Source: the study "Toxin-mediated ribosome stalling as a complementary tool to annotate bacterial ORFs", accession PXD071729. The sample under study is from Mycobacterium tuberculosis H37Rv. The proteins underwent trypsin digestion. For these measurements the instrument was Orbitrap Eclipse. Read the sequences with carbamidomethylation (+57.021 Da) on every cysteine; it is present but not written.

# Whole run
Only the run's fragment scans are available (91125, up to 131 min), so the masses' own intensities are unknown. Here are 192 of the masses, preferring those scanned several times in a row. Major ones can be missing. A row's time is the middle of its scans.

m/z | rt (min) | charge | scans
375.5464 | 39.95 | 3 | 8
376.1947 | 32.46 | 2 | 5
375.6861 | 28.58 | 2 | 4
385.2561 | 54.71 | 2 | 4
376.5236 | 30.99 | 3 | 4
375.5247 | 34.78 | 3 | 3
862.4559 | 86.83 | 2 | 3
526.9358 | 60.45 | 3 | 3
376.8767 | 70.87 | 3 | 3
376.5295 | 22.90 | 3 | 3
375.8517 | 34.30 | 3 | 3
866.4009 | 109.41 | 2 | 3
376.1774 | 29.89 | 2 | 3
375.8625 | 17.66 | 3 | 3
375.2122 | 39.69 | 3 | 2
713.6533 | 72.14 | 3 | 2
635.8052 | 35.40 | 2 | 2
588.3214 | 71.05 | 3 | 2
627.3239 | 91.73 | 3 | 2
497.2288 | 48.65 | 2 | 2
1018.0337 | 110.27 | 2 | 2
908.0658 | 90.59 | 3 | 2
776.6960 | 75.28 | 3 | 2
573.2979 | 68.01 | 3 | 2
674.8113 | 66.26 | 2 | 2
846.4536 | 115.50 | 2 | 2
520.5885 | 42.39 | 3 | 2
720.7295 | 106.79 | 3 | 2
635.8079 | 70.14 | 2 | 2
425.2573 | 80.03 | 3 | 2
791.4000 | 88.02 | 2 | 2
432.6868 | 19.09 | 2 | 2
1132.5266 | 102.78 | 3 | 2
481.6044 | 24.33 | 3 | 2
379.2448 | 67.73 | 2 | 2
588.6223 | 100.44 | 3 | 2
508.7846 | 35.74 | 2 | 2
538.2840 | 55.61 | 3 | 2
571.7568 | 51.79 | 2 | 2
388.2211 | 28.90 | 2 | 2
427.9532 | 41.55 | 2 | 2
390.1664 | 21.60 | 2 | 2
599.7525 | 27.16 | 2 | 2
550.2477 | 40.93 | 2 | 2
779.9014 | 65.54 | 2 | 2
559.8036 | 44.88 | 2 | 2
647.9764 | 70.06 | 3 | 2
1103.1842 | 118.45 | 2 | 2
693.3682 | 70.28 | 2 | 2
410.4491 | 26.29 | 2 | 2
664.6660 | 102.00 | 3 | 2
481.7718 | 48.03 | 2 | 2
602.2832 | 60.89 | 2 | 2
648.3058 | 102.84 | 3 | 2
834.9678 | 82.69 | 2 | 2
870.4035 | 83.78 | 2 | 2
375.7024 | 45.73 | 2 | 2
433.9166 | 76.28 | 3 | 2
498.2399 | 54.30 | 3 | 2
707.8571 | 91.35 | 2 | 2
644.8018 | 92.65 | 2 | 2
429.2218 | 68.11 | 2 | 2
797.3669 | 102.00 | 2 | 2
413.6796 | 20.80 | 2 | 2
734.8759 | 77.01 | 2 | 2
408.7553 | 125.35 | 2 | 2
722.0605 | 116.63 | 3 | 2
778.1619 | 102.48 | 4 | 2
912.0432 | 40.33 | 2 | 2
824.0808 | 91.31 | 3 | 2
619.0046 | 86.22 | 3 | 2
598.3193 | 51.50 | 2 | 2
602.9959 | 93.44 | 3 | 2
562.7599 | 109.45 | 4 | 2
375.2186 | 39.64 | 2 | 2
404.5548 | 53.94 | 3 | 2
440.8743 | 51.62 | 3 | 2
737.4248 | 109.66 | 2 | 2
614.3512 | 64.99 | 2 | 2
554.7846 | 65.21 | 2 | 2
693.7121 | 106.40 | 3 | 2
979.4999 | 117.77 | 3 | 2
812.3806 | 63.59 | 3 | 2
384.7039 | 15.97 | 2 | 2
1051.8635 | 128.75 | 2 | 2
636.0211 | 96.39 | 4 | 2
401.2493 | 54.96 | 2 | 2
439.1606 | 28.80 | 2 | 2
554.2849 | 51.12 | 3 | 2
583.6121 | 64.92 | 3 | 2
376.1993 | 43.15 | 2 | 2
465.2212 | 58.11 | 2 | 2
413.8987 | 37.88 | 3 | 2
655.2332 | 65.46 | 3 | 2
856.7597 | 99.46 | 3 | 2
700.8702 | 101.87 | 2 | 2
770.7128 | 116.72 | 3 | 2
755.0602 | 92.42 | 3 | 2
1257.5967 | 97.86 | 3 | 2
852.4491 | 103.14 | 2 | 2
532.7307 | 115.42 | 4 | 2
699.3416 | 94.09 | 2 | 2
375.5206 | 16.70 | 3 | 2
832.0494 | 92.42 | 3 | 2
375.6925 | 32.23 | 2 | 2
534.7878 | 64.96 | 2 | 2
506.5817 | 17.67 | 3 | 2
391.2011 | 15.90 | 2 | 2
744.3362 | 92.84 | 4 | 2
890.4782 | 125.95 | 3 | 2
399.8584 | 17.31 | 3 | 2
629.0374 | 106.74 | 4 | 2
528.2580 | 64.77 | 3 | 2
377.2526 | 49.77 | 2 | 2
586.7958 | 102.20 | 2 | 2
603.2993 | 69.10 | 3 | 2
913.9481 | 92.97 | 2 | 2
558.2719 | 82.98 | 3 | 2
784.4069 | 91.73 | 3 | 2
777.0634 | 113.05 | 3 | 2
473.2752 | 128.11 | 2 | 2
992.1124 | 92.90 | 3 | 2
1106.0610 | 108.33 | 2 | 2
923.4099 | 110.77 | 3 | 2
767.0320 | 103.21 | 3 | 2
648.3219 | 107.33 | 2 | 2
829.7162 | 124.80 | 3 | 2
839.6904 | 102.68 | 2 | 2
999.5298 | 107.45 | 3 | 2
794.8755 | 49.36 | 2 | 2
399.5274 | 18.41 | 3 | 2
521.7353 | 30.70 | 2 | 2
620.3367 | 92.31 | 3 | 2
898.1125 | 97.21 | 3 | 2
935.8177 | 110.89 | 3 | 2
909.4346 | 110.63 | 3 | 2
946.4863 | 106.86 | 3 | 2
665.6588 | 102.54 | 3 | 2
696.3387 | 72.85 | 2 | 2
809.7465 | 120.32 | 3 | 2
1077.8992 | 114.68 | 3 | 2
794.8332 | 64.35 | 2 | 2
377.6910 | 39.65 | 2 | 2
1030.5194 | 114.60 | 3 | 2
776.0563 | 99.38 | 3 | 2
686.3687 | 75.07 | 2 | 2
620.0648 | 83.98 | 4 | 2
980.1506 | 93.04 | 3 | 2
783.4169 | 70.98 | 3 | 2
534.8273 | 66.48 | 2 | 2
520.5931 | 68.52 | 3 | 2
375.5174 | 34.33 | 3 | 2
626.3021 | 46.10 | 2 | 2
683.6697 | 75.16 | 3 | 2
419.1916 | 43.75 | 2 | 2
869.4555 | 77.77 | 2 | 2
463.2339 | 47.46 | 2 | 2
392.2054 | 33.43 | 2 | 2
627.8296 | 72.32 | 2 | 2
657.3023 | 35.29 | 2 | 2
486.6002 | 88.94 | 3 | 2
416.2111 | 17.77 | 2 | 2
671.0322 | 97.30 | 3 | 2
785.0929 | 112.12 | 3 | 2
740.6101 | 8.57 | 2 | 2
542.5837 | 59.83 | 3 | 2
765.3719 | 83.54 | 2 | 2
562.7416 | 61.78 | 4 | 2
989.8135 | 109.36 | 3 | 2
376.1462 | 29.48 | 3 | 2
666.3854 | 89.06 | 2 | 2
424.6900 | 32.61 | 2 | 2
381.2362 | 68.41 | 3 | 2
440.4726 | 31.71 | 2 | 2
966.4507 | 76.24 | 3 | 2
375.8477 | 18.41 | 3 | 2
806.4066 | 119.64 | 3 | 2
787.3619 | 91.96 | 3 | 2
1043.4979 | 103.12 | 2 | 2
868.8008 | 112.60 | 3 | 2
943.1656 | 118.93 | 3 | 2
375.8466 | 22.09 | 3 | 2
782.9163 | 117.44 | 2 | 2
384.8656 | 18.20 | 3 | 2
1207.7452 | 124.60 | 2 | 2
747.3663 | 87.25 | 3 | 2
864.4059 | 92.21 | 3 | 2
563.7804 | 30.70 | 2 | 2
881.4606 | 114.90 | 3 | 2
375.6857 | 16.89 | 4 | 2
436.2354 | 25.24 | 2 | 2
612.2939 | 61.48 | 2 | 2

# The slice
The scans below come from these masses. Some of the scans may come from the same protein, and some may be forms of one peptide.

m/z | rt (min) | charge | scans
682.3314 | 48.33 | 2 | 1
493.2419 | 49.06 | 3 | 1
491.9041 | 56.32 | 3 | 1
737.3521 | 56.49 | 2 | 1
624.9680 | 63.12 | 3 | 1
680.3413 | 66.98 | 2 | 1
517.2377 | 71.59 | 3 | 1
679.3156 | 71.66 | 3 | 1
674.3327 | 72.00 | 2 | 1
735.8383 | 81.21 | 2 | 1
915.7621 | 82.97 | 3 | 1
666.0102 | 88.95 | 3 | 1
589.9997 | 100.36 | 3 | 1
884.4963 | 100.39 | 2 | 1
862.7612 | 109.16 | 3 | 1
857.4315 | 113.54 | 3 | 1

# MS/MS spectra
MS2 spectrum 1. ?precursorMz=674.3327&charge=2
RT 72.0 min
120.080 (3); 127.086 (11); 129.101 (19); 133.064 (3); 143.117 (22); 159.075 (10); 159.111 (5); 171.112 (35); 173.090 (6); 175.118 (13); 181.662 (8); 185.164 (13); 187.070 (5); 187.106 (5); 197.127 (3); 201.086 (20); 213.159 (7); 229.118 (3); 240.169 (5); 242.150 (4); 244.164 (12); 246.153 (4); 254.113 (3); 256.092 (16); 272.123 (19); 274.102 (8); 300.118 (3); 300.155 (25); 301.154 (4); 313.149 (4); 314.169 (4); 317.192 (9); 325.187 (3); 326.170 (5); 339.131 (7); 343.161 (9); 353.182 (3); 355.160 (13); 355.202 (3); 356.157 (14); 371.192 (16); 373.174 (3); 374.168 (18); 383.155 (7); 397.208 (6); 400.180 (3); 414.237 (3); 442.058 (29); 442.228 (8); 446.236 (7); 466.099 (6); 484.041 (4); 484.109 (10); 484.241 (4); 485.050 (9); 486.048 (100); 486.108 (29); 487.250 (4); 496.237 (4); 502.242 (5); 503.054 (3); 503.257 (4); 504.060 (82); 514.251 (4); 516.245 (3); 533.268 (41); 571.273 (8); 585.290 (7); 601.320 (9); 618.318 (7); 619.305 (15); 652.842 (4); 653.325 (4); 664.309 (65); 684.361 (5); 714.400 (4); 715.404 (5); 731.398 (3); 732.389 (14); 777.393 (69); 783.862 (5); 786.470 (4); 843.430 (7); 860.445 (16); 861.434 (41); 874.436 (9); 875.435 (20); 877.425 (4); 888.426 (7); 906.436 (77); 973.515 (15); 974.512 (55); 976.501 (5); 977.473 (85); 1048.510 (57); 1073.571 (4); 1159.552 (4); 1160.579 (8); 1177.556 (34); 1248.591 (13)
ID: VAEAAELMSEAAR (very high)
Source protein: p-hydroxybenzoic acid--AMP ligase FadD22 (fadD22, P9WQ61)
Fragment matches:
175.12: y1
246.15: y2
317.19: y3
446.24: y4
533.27: y5
664.31: y6
777.39: y7
906.44: y8
977.47: y9
1048.51: y10
1177.56: y11
1248.59: y12
171.11: b2
300.16: b3
371.19: b4
442.23: b5
571.27: b6
684.36: b7
516.25: y5-NH3
888.43: y8-H2O
1159.55: y11-H2O
353.18: b4-H2O
143.12: a2
414.24: a5
173.09: internal-AE-CO
201.09: internal-AE
254.11: internal-AEA-H2O
272.12: internal-AEA
314.17: internal-AEL
343.16: internal-AEAA
Probable second peptide in the scan: DASVVCIVEEPK [z=2] - b2 187.07, y2 244.16, b3 274.10, b4 373.17, y5 601.32, y6 714.40, y7 874.44

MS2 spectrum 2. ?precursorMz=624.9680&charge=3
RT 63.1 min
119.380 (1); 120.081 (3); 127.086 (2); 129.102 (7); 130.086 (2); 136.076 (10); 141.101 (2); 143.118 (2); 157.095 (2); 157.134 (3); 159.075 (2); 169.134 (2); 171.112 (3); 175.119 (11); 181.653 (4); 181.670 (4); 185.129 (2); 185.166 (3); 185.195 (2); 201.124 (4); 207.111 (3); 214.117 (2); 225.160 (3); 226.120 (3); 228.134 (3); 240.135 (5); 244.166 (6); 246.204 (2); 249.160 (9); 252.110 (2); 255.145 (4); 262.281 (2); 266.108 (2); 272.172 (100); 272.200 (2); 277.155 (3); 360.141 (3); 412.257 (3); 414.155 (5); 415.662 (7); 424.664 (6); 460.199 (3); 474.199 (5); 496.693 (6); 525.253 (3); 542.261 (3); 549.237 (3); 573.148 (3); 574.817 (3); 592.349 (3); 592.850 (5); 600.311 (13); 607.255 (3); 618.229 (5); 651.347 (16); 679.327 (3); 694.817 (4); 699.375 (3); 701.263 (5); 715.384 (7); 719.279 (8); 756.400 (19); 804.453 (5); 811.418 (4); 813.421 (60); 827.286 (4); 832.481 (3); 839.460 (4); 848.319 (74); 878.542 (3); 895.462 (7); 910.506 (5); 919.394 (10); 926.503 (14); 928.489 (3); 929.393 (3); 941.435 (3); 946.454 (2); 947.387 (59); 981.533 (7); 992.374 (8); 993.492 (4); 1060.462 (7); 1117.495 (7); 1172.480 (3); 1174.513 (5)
ID: CRADDTEVIGGVNVDPR (very high)
Source protein: p-hydroxybenzoic acid--AMP ligase FadD22 (fadD22, P9WQ61)
Fragment matches:
175.12: y1
272.17: y2
600.31: y5
699.38: y6
756.40: y7
813.42: y8
926.50: y9
159.08: b2^2+
618.23: b5
719.28: b6
360.14: b6^2+
848.32: b7
424.66: b7^2+
947.39: b8
474.20: b8^2+
1060.46: b9
1117.50: b10
1174.51: b11
255.15: y2-NH3
701.26: b6-H2O
415.66: b7-H2O^2+
919.39: a8
129.10: internal-GV-CO
143.12: internal-IG-CO
157.10: internal-GV
171.11: internal-IG
214.12: internal-VN
228.13: internal-IGG

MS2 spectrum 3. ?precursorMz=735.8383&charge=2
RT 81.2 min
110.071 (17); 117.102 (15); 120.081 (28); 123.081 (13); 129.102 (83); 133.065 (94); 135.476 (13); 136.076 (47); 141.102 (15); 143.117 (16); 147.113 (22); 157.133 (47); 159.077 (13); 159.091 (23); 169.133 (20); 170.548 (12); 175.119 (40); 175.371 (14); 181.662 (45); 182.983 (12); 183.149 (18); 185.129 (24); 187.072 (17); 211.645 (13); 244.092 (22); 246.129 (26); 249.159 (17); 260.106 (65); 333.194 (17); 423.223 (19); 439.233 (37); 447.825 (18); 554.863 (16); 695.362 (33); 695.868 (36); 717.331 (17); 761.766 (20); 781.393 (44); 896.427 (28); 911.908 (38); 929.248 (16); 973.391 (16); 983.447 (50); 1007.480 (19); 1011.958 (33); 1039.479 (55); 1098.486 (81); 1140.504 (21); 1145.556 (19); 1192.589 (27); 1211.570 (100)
ID: VCIDSDGWVTYR (very high)
Source protein: p-hydroxybenzoic acid--AMP ligase FadD22 (fadD22, P9WQ61)
Fragment matches:
175.12: y1
439.23: y3
781.39: y6
896.43: y7
1098.49: y9
1211.57: y10
260.11: b2
136.08: imm Y
159.09: imm W

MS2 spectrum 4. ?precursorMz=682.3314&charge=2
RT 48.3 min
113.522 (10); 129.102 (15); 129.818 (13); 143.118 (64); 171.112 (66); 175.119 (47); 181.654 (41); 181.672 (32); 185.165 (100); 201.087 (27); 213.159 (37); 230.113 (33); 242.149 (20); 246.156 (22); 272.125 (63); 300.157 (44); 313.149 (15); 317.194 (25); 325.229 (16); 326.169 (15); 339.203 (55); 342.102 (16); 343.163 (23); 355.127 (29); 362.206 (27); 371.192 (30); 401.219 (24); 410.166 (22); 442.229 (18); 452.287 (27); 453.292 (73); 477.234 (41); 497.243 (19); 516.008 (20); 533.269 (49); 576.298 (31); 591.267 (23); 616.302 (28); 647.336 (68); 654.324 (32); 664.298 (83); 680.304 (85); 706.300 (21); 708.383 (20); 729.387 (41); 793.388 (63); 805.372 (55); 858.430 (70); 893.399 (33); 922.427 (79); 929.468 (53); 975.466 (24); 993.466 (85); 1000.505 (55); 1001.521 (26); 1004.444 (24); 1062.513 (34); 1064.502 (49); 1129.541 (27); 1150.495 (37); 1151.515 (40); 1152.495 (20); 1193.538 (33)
Relative to scan 1, this peptide measures about 16.00 Da heavier. The peaks in common include that scan's b2, b3, b4, b5, y1, y2, y3 and y5. Moved by the same mass: that scan's y6 to 680.30, y7 to 793.39, y8 to 922.43, y9 to 993.47, y10 to 1064.50.
ID: VAEAAELM(+15.99)SEAAR (very high)
Source protein: p-hydroxybenzoic acid--AMP ligase FadD22 (fadD22, P9WQ61)
Fragment matches:
175.12: y1
246.16: y2
317.19: y3
533.27: y5
680.30: y6
793.39: y7
922.43: y8
993.47: y9
497.24: y9^2+
1064.50: y10
1193.54: y11
171.11: b2
300.16: b3
371.19: b4
442.23: b5
616.30: y6-CH4SO
729.39: y7-CH4SO
858.43: y8-CH4SO
929.47: y9-CH4SO
975.47: y9-H2O
1000.51: y10-CH4SO
143.12: a2
272.13: internal-AEA
343.16: internal-AEAA
Probable second peptide in the scan: VIEQDMAVDSAGK [z=2] - b2 213.16, y4 362.21, y5 477.23, y6 576.30, y7 647.34, y9 893.40

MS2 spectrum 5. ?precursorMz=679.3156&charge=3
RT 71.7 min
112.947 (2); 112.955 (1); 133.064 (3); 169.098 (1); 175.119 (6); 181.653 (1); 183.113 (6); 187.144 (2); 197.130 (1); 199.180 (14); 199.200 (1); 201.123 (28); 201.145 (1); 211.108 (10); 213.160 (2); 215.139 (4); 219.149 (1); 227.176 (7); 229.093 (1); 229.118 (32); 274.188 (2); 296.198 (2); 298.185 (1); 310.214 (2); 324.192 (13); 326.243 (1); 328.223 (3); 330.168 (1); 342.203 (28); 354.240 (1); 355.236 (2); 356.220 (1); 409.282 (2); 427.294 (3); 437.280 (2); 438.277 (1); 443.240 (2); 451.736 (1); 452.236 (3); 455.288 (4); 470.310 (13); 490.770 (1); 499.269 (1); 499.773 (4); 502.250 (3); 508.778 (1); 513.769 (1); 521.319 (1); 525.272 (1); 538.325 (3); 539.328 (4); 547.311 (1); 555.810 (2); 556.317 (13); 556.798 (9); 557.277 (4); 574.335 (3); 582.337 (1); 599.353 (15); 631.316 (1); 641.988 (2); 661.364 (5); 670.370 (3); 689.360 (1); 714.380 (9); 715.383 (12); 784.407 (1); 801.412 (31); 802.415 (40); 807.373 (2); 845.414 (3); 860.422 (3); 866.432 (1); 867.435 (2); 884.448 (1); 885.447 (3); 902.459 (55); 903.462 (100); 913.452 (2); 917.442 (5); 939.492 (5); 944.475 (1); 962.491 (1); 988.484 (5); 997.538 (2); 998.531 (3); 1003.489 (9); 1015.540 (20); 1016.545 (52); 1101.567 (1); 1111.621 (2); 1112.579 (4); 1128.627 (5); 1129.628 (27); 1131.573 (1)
ID: DDLSASNMTIAGGNDGGATLR (high)
Source protein: p-hydroxybenzoic acid--AMP ligase FadD22 (fadD22, P9WQ61)
Fragment matches:
175.12: y1
574.34: y6
689.36: y7
860.42: y9
917.44: y10
988.48: y11
1101.57: y12
903.46: y19^2+
556.32: y6-H2O
Probable second peptide in the scan: EVLLTSDEPVVR [z=2] - b2 229.12, y2 274.19, b3 342.20, b4 455.29, y4 470.31, y5 599.35, y6 714.38, y7 801.41, y8 902.46, y9 1015.54, y10 1128.63

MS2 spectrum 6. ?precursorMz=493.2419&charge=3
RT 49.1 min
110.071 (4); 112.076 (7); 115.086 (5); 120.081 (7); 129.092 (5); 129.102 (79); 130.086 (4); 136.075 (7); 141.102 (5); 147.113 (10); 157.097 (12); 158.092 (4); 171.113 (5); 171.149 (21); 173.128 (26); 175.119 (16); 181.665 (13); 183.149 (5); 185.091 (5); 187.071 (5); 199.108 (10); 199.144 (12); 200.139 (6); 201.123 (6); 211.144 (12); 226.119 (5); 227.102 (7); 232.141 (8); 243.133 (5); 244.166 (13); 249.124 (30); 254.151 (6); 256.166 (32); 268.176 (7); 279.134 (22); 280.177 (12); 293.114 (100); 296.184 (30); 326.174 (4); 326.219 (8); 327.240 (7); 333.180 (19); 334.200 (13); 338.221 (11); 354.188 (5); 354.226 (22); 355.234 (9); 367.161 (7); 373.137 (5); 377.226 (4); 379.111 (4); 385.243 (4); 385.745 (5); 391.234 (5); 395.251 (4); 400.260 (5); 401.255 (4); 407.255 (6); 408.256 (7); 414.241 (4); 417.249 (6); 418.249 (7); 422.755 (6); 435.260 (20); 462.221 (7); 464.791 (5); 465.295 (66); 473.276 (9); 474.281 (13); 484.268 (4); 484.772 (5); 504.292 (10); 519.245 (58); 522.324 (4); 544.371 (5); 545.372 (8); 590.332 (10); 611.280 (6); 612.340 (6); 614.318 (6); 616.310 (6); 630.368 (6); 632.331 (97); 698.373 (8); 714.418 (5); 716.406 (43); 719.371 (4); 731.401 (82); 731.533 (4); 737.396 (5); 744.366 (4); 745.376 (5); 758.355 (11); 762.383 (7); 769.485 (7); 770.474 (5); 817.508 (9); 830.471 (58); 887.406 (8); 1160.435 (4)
ID: unidentified
Some peaks fit a peptide that may have been co-isolated: GVVVIGEGEK [z=2] - y1 147.11, b2 157.10, b3 256.17, y3 333.18, b4 355.23, y4 462.22, y5 519.25

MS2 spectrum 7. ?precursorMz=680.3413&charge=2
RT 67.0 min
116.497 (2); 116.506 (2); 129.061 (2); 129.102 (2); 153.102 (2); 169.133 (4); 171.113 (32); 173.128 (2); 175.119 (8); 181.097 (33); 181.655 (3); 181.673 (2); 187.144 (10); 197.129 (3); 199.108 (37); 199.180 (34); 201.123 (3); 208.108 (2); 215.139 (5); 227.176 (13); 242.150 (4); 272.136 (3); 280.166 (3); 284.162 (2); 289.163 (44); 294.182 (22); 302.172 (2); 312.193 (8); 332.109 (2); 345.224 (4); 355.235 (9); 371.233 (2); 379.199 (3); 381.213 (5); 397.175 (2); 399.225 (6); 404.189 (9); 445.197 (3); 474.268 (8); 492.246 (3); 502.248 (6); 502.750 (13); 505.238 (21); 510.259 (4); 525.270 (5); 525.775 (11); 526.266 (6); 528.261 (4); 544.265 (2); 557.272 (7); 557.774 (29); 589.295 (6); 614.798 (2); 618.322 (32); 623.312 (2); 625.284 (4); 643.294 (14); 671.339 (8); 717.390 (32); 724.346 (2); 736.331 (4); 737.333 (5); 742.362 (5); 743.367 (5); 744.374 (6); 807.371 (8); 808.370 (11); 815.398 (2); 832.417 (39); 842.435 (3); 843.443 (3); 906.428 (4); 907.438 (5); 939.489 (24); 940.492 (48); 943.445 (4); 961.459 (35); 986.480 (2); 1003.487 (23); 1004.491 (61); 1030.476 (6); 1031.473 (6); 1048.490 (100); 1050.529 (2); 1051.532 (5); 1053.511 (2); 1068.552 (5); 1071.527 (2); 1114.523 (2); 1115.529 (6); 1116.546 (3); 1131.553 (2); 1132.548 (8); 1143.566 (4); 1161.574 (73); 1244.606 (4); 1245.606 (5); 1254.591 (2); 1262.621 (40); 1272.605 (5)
ID: PTLSEDVLTDNR (high)
Fragment matches:
175.12: y1
289.16: y2
404.19: y3
505.24: y4
618.32: y5
717.39: y6
832.42: y7
961.46: y8
1048.49: y9
1161.57: y10
1262.62: y11
199.11: b2
312.19: b3
399.23: b4
643.29: b6
742.36: b7
1071.53: b10
272.14: y2-NH3
815.40: y7-NH3
943.45: y8-H2O
1030.48: y9-H2O
1031.47: y9-NH3
1143.57: y10-H2O
1244.61: y11-H2O
1245.61: y11-NH3
181.10: b2-H2O
294.18: b3-H2O
381.21: b4-H2O
510.26: b5-H2O
625.28: b6-H2O
724.35: b7-H2O
1053.51: b10-H2O
171.11: a2
671.34: prec-H2O^2+
173.13: internal-LS-CO
187.14: internal-TL-CO
197.13: internal-TL-H2O
201.12: internal-LS
215.14: internal-TL
284.16: internal-TLS-H2O
302.17: internal-TLS
332.11: internal-SED
445.20: internal-LSED
Probable second peptide in the scan: LIQPVAM(+15.99)DEGLR [z=2] - b2 227.18, y3 345.22, b3 355.24, y4 474.27, y5 589.30, y6 736.33, y7 807.37, y9 1003.49, y10 1131.55

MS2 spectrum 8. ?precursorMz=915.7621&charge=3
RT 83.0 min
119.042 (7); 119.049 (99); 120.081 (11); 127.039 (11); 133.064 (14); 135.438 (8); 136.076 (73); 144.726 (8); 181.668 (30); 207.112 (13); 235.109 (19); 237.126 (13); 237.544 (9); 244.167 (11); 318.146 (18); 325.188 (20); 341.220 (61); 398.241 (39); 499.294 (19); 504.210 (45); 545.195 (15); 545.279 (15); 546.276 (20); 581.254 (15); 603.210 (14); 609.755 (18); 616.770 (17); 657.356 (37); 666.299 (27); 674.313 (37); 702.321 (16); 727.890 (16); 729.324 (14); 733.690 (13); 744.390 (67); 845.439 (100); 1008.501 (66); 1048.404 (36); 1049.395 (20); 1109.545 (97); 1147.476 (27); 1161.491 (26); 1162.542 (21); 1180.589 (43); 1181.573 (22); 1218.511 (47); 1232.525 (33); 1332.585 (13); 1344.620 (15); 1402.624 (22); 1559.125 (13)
ID: VAPGGYEPM(+15.99)GGDALAYATYTSGTTGPPK (very high)
Source protein: p-hydroxybenzoic acid--AMP ligase FadD22 (fadD22, P9WQ61)
Fragment matches:
244.17: y2
341.22: y3
398.24: y4
499.29: y5
657.36: y7
744.39: y8
845.44: y9
1008.50: y10
1109.55: y11
1180.59: y12
325.19: b4
545.28: b6
674.31: b7
1147.48: b12
1218.51: b13
1402.62: b15
546.28: y11-H2O^2+
207.11: internal-AY-CO
235.11: internal-AY
504.21: internal-PGGYE
136.08: imm Y

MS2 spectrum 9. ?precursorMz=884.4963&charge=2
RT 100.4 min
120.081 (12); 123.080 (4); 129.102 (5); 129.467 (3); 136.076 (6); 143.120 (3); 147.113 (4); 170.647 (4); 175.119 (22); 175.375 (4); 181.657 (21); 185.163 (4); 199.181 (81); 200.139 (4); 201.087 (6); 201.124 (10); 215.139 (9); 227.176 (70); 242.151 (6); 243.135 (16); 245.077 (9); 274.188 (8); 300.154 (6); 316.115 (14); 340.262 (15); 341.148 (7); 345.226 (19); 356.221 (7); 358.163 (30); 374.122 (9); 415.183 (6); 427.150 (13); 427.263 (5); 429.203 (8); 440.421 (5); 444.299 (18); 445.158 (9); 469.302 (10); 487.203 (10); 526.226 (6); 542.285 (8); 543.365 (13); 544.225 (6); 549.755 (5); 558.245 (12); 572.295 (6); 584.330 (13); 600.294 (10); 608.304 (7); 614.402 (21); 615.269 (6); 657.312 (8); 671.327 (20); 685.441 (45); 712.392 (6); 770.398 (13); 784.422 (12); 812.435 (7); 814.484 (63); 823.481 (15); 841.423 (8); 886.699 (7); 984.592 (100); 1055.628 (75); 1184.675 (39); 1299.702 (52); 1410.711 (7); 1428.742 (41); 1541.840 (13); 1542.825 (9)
ID: LIIEDEAVAEAAVVAVR (very high)
Source protein: p-hydroxybenzoic acid--AMP ligase FadD22 (fadD22, P9WQ61)
Fragment matches:
175.12: y1
274.19: y2
345.23: y3
444.30: y4
543.37: y5
614.40: y6
685.44: y7
814.48: y8
984.59: y10
1055.63: y11
1184.68: y12
1299.70: y13
1428.74: y14
1541.84: y15
227.18: b2
340.26: b3
469.30: b4
584.33: b5
784.42: b7
427.26: y4-NH3
199.18: a2
201.09: internal-EA
215.14: internal-IE-CO
242.15: internal-AVA
243.14: internal-IE
245.08: internal-ED
316.12: internal-DEA
356.22: internal-IIE
358.16: internal-IED
374.12: internal-EDE
415.18: internal-DEAV
445.16: internal-EDEA
487.20: internal-IEDE

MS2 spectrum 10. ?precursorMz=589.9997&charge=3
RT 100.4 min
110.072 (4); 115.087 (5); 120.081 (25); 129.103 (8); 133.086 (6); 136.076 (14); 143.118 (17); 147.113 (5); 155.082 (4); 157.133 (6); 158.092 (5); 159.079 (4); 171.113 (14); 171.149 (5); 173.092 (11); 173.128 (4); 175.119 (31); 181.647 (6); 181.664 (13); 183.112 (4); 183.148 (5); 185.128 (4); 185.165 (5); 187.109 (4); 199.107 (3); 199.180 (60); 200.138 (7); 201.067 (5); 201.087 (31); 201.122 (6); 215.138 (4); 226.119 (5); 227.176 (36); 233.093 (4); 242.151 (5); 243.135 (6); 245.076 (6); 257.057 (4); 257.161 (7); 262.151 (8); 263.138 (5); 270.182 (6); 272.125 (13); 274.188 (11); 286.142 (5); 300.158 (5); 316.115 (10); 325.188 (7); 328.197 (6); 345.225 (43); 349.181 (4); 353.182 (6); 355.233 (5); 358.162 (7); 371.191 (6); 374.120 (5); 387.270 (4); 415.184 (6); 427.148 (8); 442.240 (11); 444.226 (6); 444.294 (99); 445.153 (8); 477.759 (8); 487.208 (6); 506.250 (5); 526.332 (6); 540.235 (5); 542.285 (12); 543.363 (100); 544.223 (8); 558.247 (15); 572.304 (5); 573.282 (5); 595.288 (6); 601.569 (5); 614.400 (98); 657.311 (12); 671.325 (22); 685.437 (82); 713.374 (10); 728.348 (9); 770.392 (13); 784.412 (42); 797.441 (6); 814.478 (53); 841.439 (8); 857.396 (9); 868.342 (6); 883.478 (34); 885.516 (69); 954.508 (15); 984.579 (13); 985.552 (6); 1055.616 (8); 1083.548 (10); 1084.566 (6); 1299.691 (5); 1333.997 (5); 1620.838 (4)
The same neutral mass as scan 9, at another charge and at about the same time. The peaks in common include that scan's y4, y5, y6, y7, y8, y10, y11 and y13.
ID: LIIEDEAVAEAAVVAVR (very high)
Source protein: p-hydroxybenzoic acid--AMP ligase FadD22 (fadD22, P9WQ61)
Fragment matches:
175.12: y1
274.19: y2
345.23: y3
444.29: y4
543.36: y5
614.40: y6
685.44: y7
814.48: y8
885.52: y9
984.58: y10
1055.62: y11
1299.69: y13
227.18: b2
713.37: b6
784.41: b7
883.48: b8
954.51: b9
1083.55: b10
158.09: y1-NH3
257.16: y2-NH3
328.20: y3-NH3
526.33: y5-NH3
797.44: y8-NH3
199.18: a2
143.12: internal-AV-CO
171.11: internal-AV
173.09: internal-EA-CO
201.09: internal-EA
215.14: internal-IE-CO
242.15: internal-AVA
243.14: internal-IE
245.08: internal-ED
270.18: internal-AVV
272.13: internal-AEA
300.16: internal-EAV
316.12: internal-DEA
358.16: internal-IED
371.19: internal-EAVA
374.12: internal-EDE
415.18: internal-DEAV
487.21: internal-IEDE

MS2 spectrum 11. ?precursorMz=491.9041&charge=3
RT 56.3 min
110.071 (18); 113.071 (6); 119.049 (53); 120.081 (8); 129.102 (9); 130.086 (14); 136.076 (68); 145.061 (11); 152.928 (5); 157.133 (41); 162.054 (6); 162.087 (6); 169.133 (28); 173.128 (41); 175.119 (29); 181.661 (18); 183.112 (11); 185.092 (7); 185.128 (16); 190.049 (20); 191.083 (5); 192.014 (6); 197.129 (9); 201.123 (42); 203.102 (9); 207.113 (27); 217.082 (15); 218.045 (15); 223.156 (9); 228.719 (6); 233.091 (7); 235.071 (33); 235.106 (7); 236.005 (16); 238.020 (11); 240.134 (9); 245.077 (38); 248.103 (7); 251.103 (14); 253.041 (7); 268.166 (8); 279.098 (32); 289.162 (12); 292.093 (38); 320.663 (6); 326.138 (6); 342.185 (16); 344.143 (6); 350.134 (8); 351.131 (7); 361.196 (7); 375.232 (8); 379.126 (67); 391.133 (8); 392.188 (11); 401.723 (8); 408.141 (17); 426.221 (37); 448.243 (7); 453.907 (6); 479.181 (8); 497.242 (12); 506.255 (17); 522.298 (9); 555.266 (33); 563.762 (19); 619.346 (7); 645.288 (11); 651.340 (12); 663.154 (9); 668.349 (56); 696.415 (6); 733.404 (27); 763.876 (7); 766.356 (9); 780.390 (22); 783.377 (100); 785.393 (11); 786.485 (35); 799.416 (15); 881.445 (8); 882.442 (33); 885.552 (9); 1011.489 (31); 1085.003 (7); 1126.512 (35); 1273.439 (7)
ID: IAYDEVDIEHNR (very high)
Source protein: Putative glutaredoxin Rv3198A (Rv3198A, P9WN17)
Fragment matches:
175.12: y1
289.16: y2
426.22: y3
555.27: y4
668.35: y5
783.38: y6
392.19: y6^2+
882.44: y7
1011.49: y8
506.26: y8^2+
1126.51: y9
563.76: y9^2+
645.29: y10^2+
185.13: b2
766.36: y6-NH3
497.24: y8-H2O^2+
157.13: a2
344.14: internal-DEV
350.13: internal-AYD
408.14: internal-YDE
479.18: internal-AYDE
110.07: imm H
136.08: imm Y

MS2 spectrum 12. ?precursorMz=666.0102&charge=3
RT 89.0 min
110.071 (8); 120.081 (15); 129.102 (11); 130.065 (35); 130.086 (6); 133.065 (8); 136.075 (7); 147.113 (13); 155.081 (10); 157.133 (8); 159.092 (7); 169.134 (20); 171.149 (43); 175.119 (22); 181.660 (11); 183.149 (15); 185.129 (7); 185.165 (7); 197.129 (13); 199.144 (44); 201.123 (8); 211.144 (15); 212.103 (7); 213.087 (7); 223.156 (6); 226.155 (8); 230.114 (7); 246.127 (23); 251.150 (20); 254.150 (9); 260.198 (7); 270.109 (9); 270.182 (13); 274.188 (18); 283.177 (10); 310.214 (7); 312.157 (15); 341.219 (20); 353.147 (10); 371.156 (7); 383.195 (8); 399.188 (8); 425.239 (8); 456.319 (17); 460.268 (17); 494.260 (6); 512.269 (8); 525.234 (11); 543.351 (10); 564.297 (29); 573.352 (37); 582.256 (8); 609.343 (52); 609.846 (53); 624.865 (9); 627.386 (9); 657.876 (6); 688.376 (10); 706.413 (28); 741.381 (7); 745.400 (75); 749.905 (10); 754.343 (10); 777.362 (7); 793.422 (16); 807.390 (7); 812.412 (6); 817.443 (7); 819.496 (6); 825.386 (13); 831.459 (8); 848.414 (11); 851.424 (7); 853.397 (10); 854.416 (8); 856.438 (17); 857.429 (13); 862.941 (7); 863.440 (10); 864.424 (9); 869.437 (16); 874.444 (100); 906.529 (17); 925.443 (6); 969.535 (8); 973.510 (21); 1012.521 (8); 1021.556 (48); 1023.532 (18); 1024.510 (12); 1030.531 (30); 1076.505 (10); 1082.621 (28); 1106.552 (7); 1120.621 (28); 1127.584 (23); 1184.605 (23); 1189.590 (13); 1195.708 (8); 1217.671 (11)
ID: VVAPDGTTAGPGVEGDLWVR (very high)
Source protein: p-hydroxybenzoic acid--AMP ligase FadD22 (fadD22, P9WQ61)
Fragment matches:
175.12: y1
274.19: y2
460.27: y3
573.35: y4
688.38: y5
745.40: y6
874.44: y7
973.51: y8
1030.53: y9
1127.58: y10
564.30: y10^2+
1184.61: y11
199.14: b2
270.18: b3
741.38: b8
812.41: b9
869.44: b10
856.44: y7-H2O
1012.52: y9-H2O
851.42: b10-H2O
171.15: a2
212.10: internal-GPG
230.11: internal-TAG
254.15: internal-PGV
270.11: internal-PDG
371.16: internal-PDGT
383.20: internal-VAPD
159.09: imm W
Probable second peptide in the scan: IPVDSIYSPVLK [z=2] - y1 147.11, b2 211.14, y2 260.20, b3 310.21, b4 425.24, y4 456.32, b5 512.27, y5 543.35, y6 706.41, y7 819.50, y8 906.53, y9 1021.56, y10 1120.62, y11 1217.67

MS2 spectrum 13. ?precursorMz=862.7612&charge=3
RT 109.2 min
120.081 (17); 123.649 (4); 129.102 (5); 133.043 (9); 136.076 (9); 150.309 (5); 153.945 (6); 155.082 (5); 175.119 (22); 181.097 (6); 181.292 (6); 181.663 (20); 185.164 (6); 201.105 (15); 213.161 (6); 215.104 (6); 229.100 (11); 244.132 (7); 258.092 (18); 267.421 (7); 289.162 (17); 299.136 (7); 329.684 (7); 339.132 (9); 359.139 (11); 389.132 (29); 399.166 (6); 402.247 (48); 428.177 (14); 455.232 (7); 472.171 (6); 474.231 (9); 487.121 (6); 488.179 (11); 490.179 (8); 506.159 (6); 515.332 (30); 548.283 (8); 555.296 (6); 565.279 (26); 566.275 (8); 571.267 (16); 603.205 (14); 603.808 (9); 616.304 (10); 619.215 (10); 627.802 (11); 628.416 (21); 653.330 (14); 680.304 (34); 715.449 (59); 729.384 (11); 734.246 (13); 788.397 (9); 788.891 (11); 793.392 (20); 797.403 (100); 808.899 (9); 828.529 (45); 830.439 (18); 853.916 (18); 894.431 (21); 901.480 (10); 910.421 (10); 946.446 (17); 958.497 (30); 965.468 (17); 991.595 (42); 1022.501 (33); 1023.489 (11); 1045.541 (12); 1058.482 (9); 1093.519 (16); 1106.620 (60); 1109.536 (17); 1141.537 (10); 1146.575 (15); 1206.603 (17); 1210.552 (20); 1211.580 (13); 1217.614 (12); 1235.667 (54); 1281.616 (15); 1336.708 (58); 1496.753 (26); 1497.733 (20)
ID: ESTGASTLQAFLVATSGATIDGSVM(+15.99)R (very high)
Source protein: p-hydroxybenzoic acid--AMP ligase FadD22 (fadD22, P9WQ61)
Fragment matches:
175.12: y1
565.28: y5
680.30: y6
793.39: y7
894.43: y8
965.47: y9
1022.50: y10
1109.54: y11
1210.55: y12
1281.62: y13
946.45: b10
1093.52: b11
1206.60: b12
616.30: y6-CH4SO
830.44: y8-CH4SO
901.48: y9-CH4SO
474.23: y9-H2O^2+
958.50: y10-CH4SO
1146.58: y12-CH4SO
1217.61: y13-CH4SO
428.18: b5-H2O
244.13: internal-GSV
120.08: imm F
Probable second peptide in the scan: MPCTEDYLSLILNR [z=2] - b2 229.10, y2 289.16, b3 389.13, y3 402.25, b4 490.18, y4 515.33, y5 628.42, y6 715.45, b6 734.25, y7 828.53, y8 991.60, y9 1106.62, y10 1235.67, y11 1336.71, y12 1496.75

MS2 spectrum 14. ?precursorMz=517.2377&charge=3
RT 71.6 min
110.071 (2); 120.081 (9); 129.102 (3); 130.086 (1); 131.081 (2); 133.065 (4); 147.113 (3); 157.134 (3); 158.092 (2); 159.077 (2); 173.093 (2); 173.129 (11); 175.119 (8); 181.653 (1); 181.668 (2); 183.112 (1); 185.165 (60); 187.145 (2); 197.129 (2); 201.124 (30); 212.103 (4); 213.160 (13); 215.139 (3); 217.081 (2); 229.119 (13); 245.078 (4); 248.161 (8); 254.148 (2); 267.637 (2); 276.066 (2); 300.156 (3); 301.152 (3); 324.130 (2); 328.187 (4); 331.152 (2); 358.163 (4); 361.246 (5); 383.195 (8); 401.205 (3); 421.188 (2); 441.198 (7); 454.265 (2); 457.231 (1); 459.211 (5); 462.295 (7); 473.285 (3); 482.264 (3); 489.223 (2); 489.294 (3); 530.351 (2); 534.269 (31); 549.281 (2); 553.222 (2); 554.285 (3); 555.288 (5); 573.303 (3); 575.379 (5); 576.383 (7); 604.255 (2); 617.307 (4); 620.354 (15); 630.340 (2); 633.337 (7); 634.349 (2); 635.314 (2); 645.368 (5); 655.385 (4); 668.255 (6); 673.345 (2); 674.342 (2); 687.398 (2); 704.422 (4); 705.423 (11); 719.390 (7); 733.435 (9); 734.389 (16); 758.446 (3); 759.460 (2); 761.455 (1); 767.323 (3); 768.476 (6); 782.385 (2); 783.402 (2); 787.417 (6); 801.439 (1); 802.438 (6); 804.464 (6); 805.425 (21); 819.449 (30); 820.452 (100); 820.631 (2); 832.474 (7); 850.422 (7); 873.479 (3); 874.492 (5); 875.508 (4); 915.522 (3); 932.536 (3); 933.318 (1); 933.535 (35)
ID: HADPLTFVDAM(+15.99)CR at M+1 (moderate)
Source protein: p-hydroxybenzoic acid--AMP ligase FadD22 (fadD22, P9WQ61), if the peptide is right
Fragment matches:
175.12: y1
553.22: y4
668.26: y5
767.32: y6
324.13: b3
421.19: b4
534.27: b5
267.64: b5^2+
635.31: b6
782.39: b7
158.09: y1-NH3
489.22: y4-CH4SO
604.26: y5-CH4SO
617.31: b6-H2O
110.07: imm H
120.08: imm F

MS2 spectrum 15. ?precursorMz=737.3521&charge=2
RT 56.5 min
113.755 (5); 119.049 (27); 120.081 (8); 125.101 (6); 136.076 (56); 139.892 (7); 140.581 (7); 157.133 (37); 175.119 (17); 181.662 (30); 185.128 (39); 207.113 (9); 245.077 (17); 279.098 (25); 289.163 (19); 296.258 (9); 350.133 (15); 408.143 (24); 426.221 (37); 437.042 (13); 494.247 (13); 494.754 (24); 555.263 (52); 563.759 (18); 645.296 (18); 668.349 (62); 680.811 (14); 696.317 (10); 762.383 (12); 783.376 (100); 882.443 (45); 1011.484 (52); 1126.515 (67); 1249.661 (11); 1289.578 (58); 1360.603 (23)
The same neutral mass as scan 11, at another charge and at about the same time. The peaks in common include scan 11's y4, y5, y6, y7, y8, y9, y9^2+ and y10^2+.
ID: IAYDEVDIEHNR (very high)
Source protein: Putative glutaredoxin Rv3198A (Rv3198A, P9WN17)
Fragment matches:
175.12: y1
289.16: y2
426.22: y3
555.26: y4
668.35: y5
783.38: y6
882.44: y7
1011.48: y8
1126.52: y9
563.76: y9^2+
1289.58: y10
645.30: y10^2+
1360.60: y11
680.81: y11^2+
185.13: b2
157.13: a2
245.08: internal-DE
279.10: internal-YD
350.13: internal-AYD
408.14: internal-YDE
136.08: imm Y

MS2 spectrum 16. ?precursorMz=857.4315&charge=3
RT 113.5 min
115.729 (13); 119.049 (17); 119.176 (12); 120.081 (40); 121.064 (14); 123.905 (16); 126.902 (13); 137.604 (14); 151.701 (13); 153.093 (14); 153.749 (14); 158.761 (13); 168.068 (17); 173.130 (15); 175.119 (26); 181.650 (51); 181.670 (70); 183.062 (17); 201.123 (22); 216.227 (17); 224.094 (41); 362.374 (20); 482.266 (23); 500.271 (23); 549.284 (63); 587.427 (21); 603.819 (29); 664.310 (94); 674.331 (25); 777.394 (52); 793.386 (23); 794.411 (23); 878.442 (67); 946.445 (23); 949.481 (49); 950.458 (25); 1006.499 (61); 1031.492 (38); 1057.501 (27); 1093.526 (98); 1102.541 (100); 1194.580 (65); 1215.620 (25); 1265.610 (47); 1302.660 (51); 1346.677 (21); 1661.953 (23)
Compared with scan 13, the neutral mass is about 15.99 Da lighter. The peaks in common include scan 13's b10, b11 and y1. Shifted by that mass: scan 13's y5 to 549.28, y6 to 664.31, y7 to 777.39, y8 to 878.44, y9 to 949.48.
ID: ESTGASTLQAFLVATSGATIDGSVMR (high)
Source protein: p-hydroxybenzoic acid--AMP ligase FadD22 (fadD22, P9WQ61)
Fragment matches:
175.12: y1
549.28: y5
664.31: y6
777.39: y7
878.44: y8
949.48: y9
1006.50: y10
1194.58: y12
1265.61: y13
946.45: b10
1093.53: b11
1346.68: y14-H2O
674.33: y14-NH3^2+
120.08: imm F
Probable second peptide in the scan: IDLASLADELDAEALR [z=2] - b5 500.27, y10 1102.54, y11 1215.62, y12 1302.66

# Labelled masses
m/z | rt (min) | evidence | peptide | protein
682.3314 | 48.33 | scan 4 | VAEAAELM(+15.99)SEAAR | fadD22
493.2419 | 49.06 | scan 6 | not assigned | -
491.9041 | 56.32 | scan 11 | IAYDEVDIEHNR | Rv3198A
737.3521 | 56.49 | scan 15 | IAYDEVDIEHNR | Rv3198A
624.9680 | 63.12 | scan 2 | CRADDTEVIGGVNVDPR | fadD22
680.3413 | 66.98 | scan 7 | PTLSEDVLTDNR | -
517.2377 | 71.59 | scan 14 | HADPLTFVDAM(+15.99)CR at M+1 (uncertain) | fadD22, if the peptide is right
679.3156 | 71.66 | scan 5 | DDLSASNMTIAGGNDGGATLR | fadD22
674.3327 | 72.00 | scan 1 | VAEAAELMSEAAR | fadD22
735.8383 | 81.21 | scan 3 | VCIDSDGWVTYR | fadD22
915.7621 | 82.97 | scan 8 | VAPGGYEPM(+15.99)GGDALAYATYTSGTTGPPK | fadD22
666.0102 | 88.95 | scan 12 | VVAPDGTTAGPGVEGDLWVR | fadD22
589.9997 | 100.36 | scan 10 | LIIEDEAVAEAAVVAVR | fadD22
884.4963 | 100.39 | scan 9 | LIIEDEAVAEAAVVAVR | fadD22
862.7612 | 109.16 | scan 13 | ESTGASTLQAFLVATSGATIDGSVM(+15.99)R | fadD22
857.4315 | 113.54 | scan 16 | ESTGASTLQAFLVATSGATIDGSVMR | fadD22

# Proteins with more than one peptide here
- Scans 1, 2, 3, 4, 5, 8, 9, 10, 12, 13 and 16: 8 peptides of p-hydroxybenzoic acid--AMP ligase FadD22 (fadD22, P9WQ61). These scans cover residues 121-161, 326-345, 373-401, 406-448 and 512-532 of its 705 residues. Scan 14 may belong here too.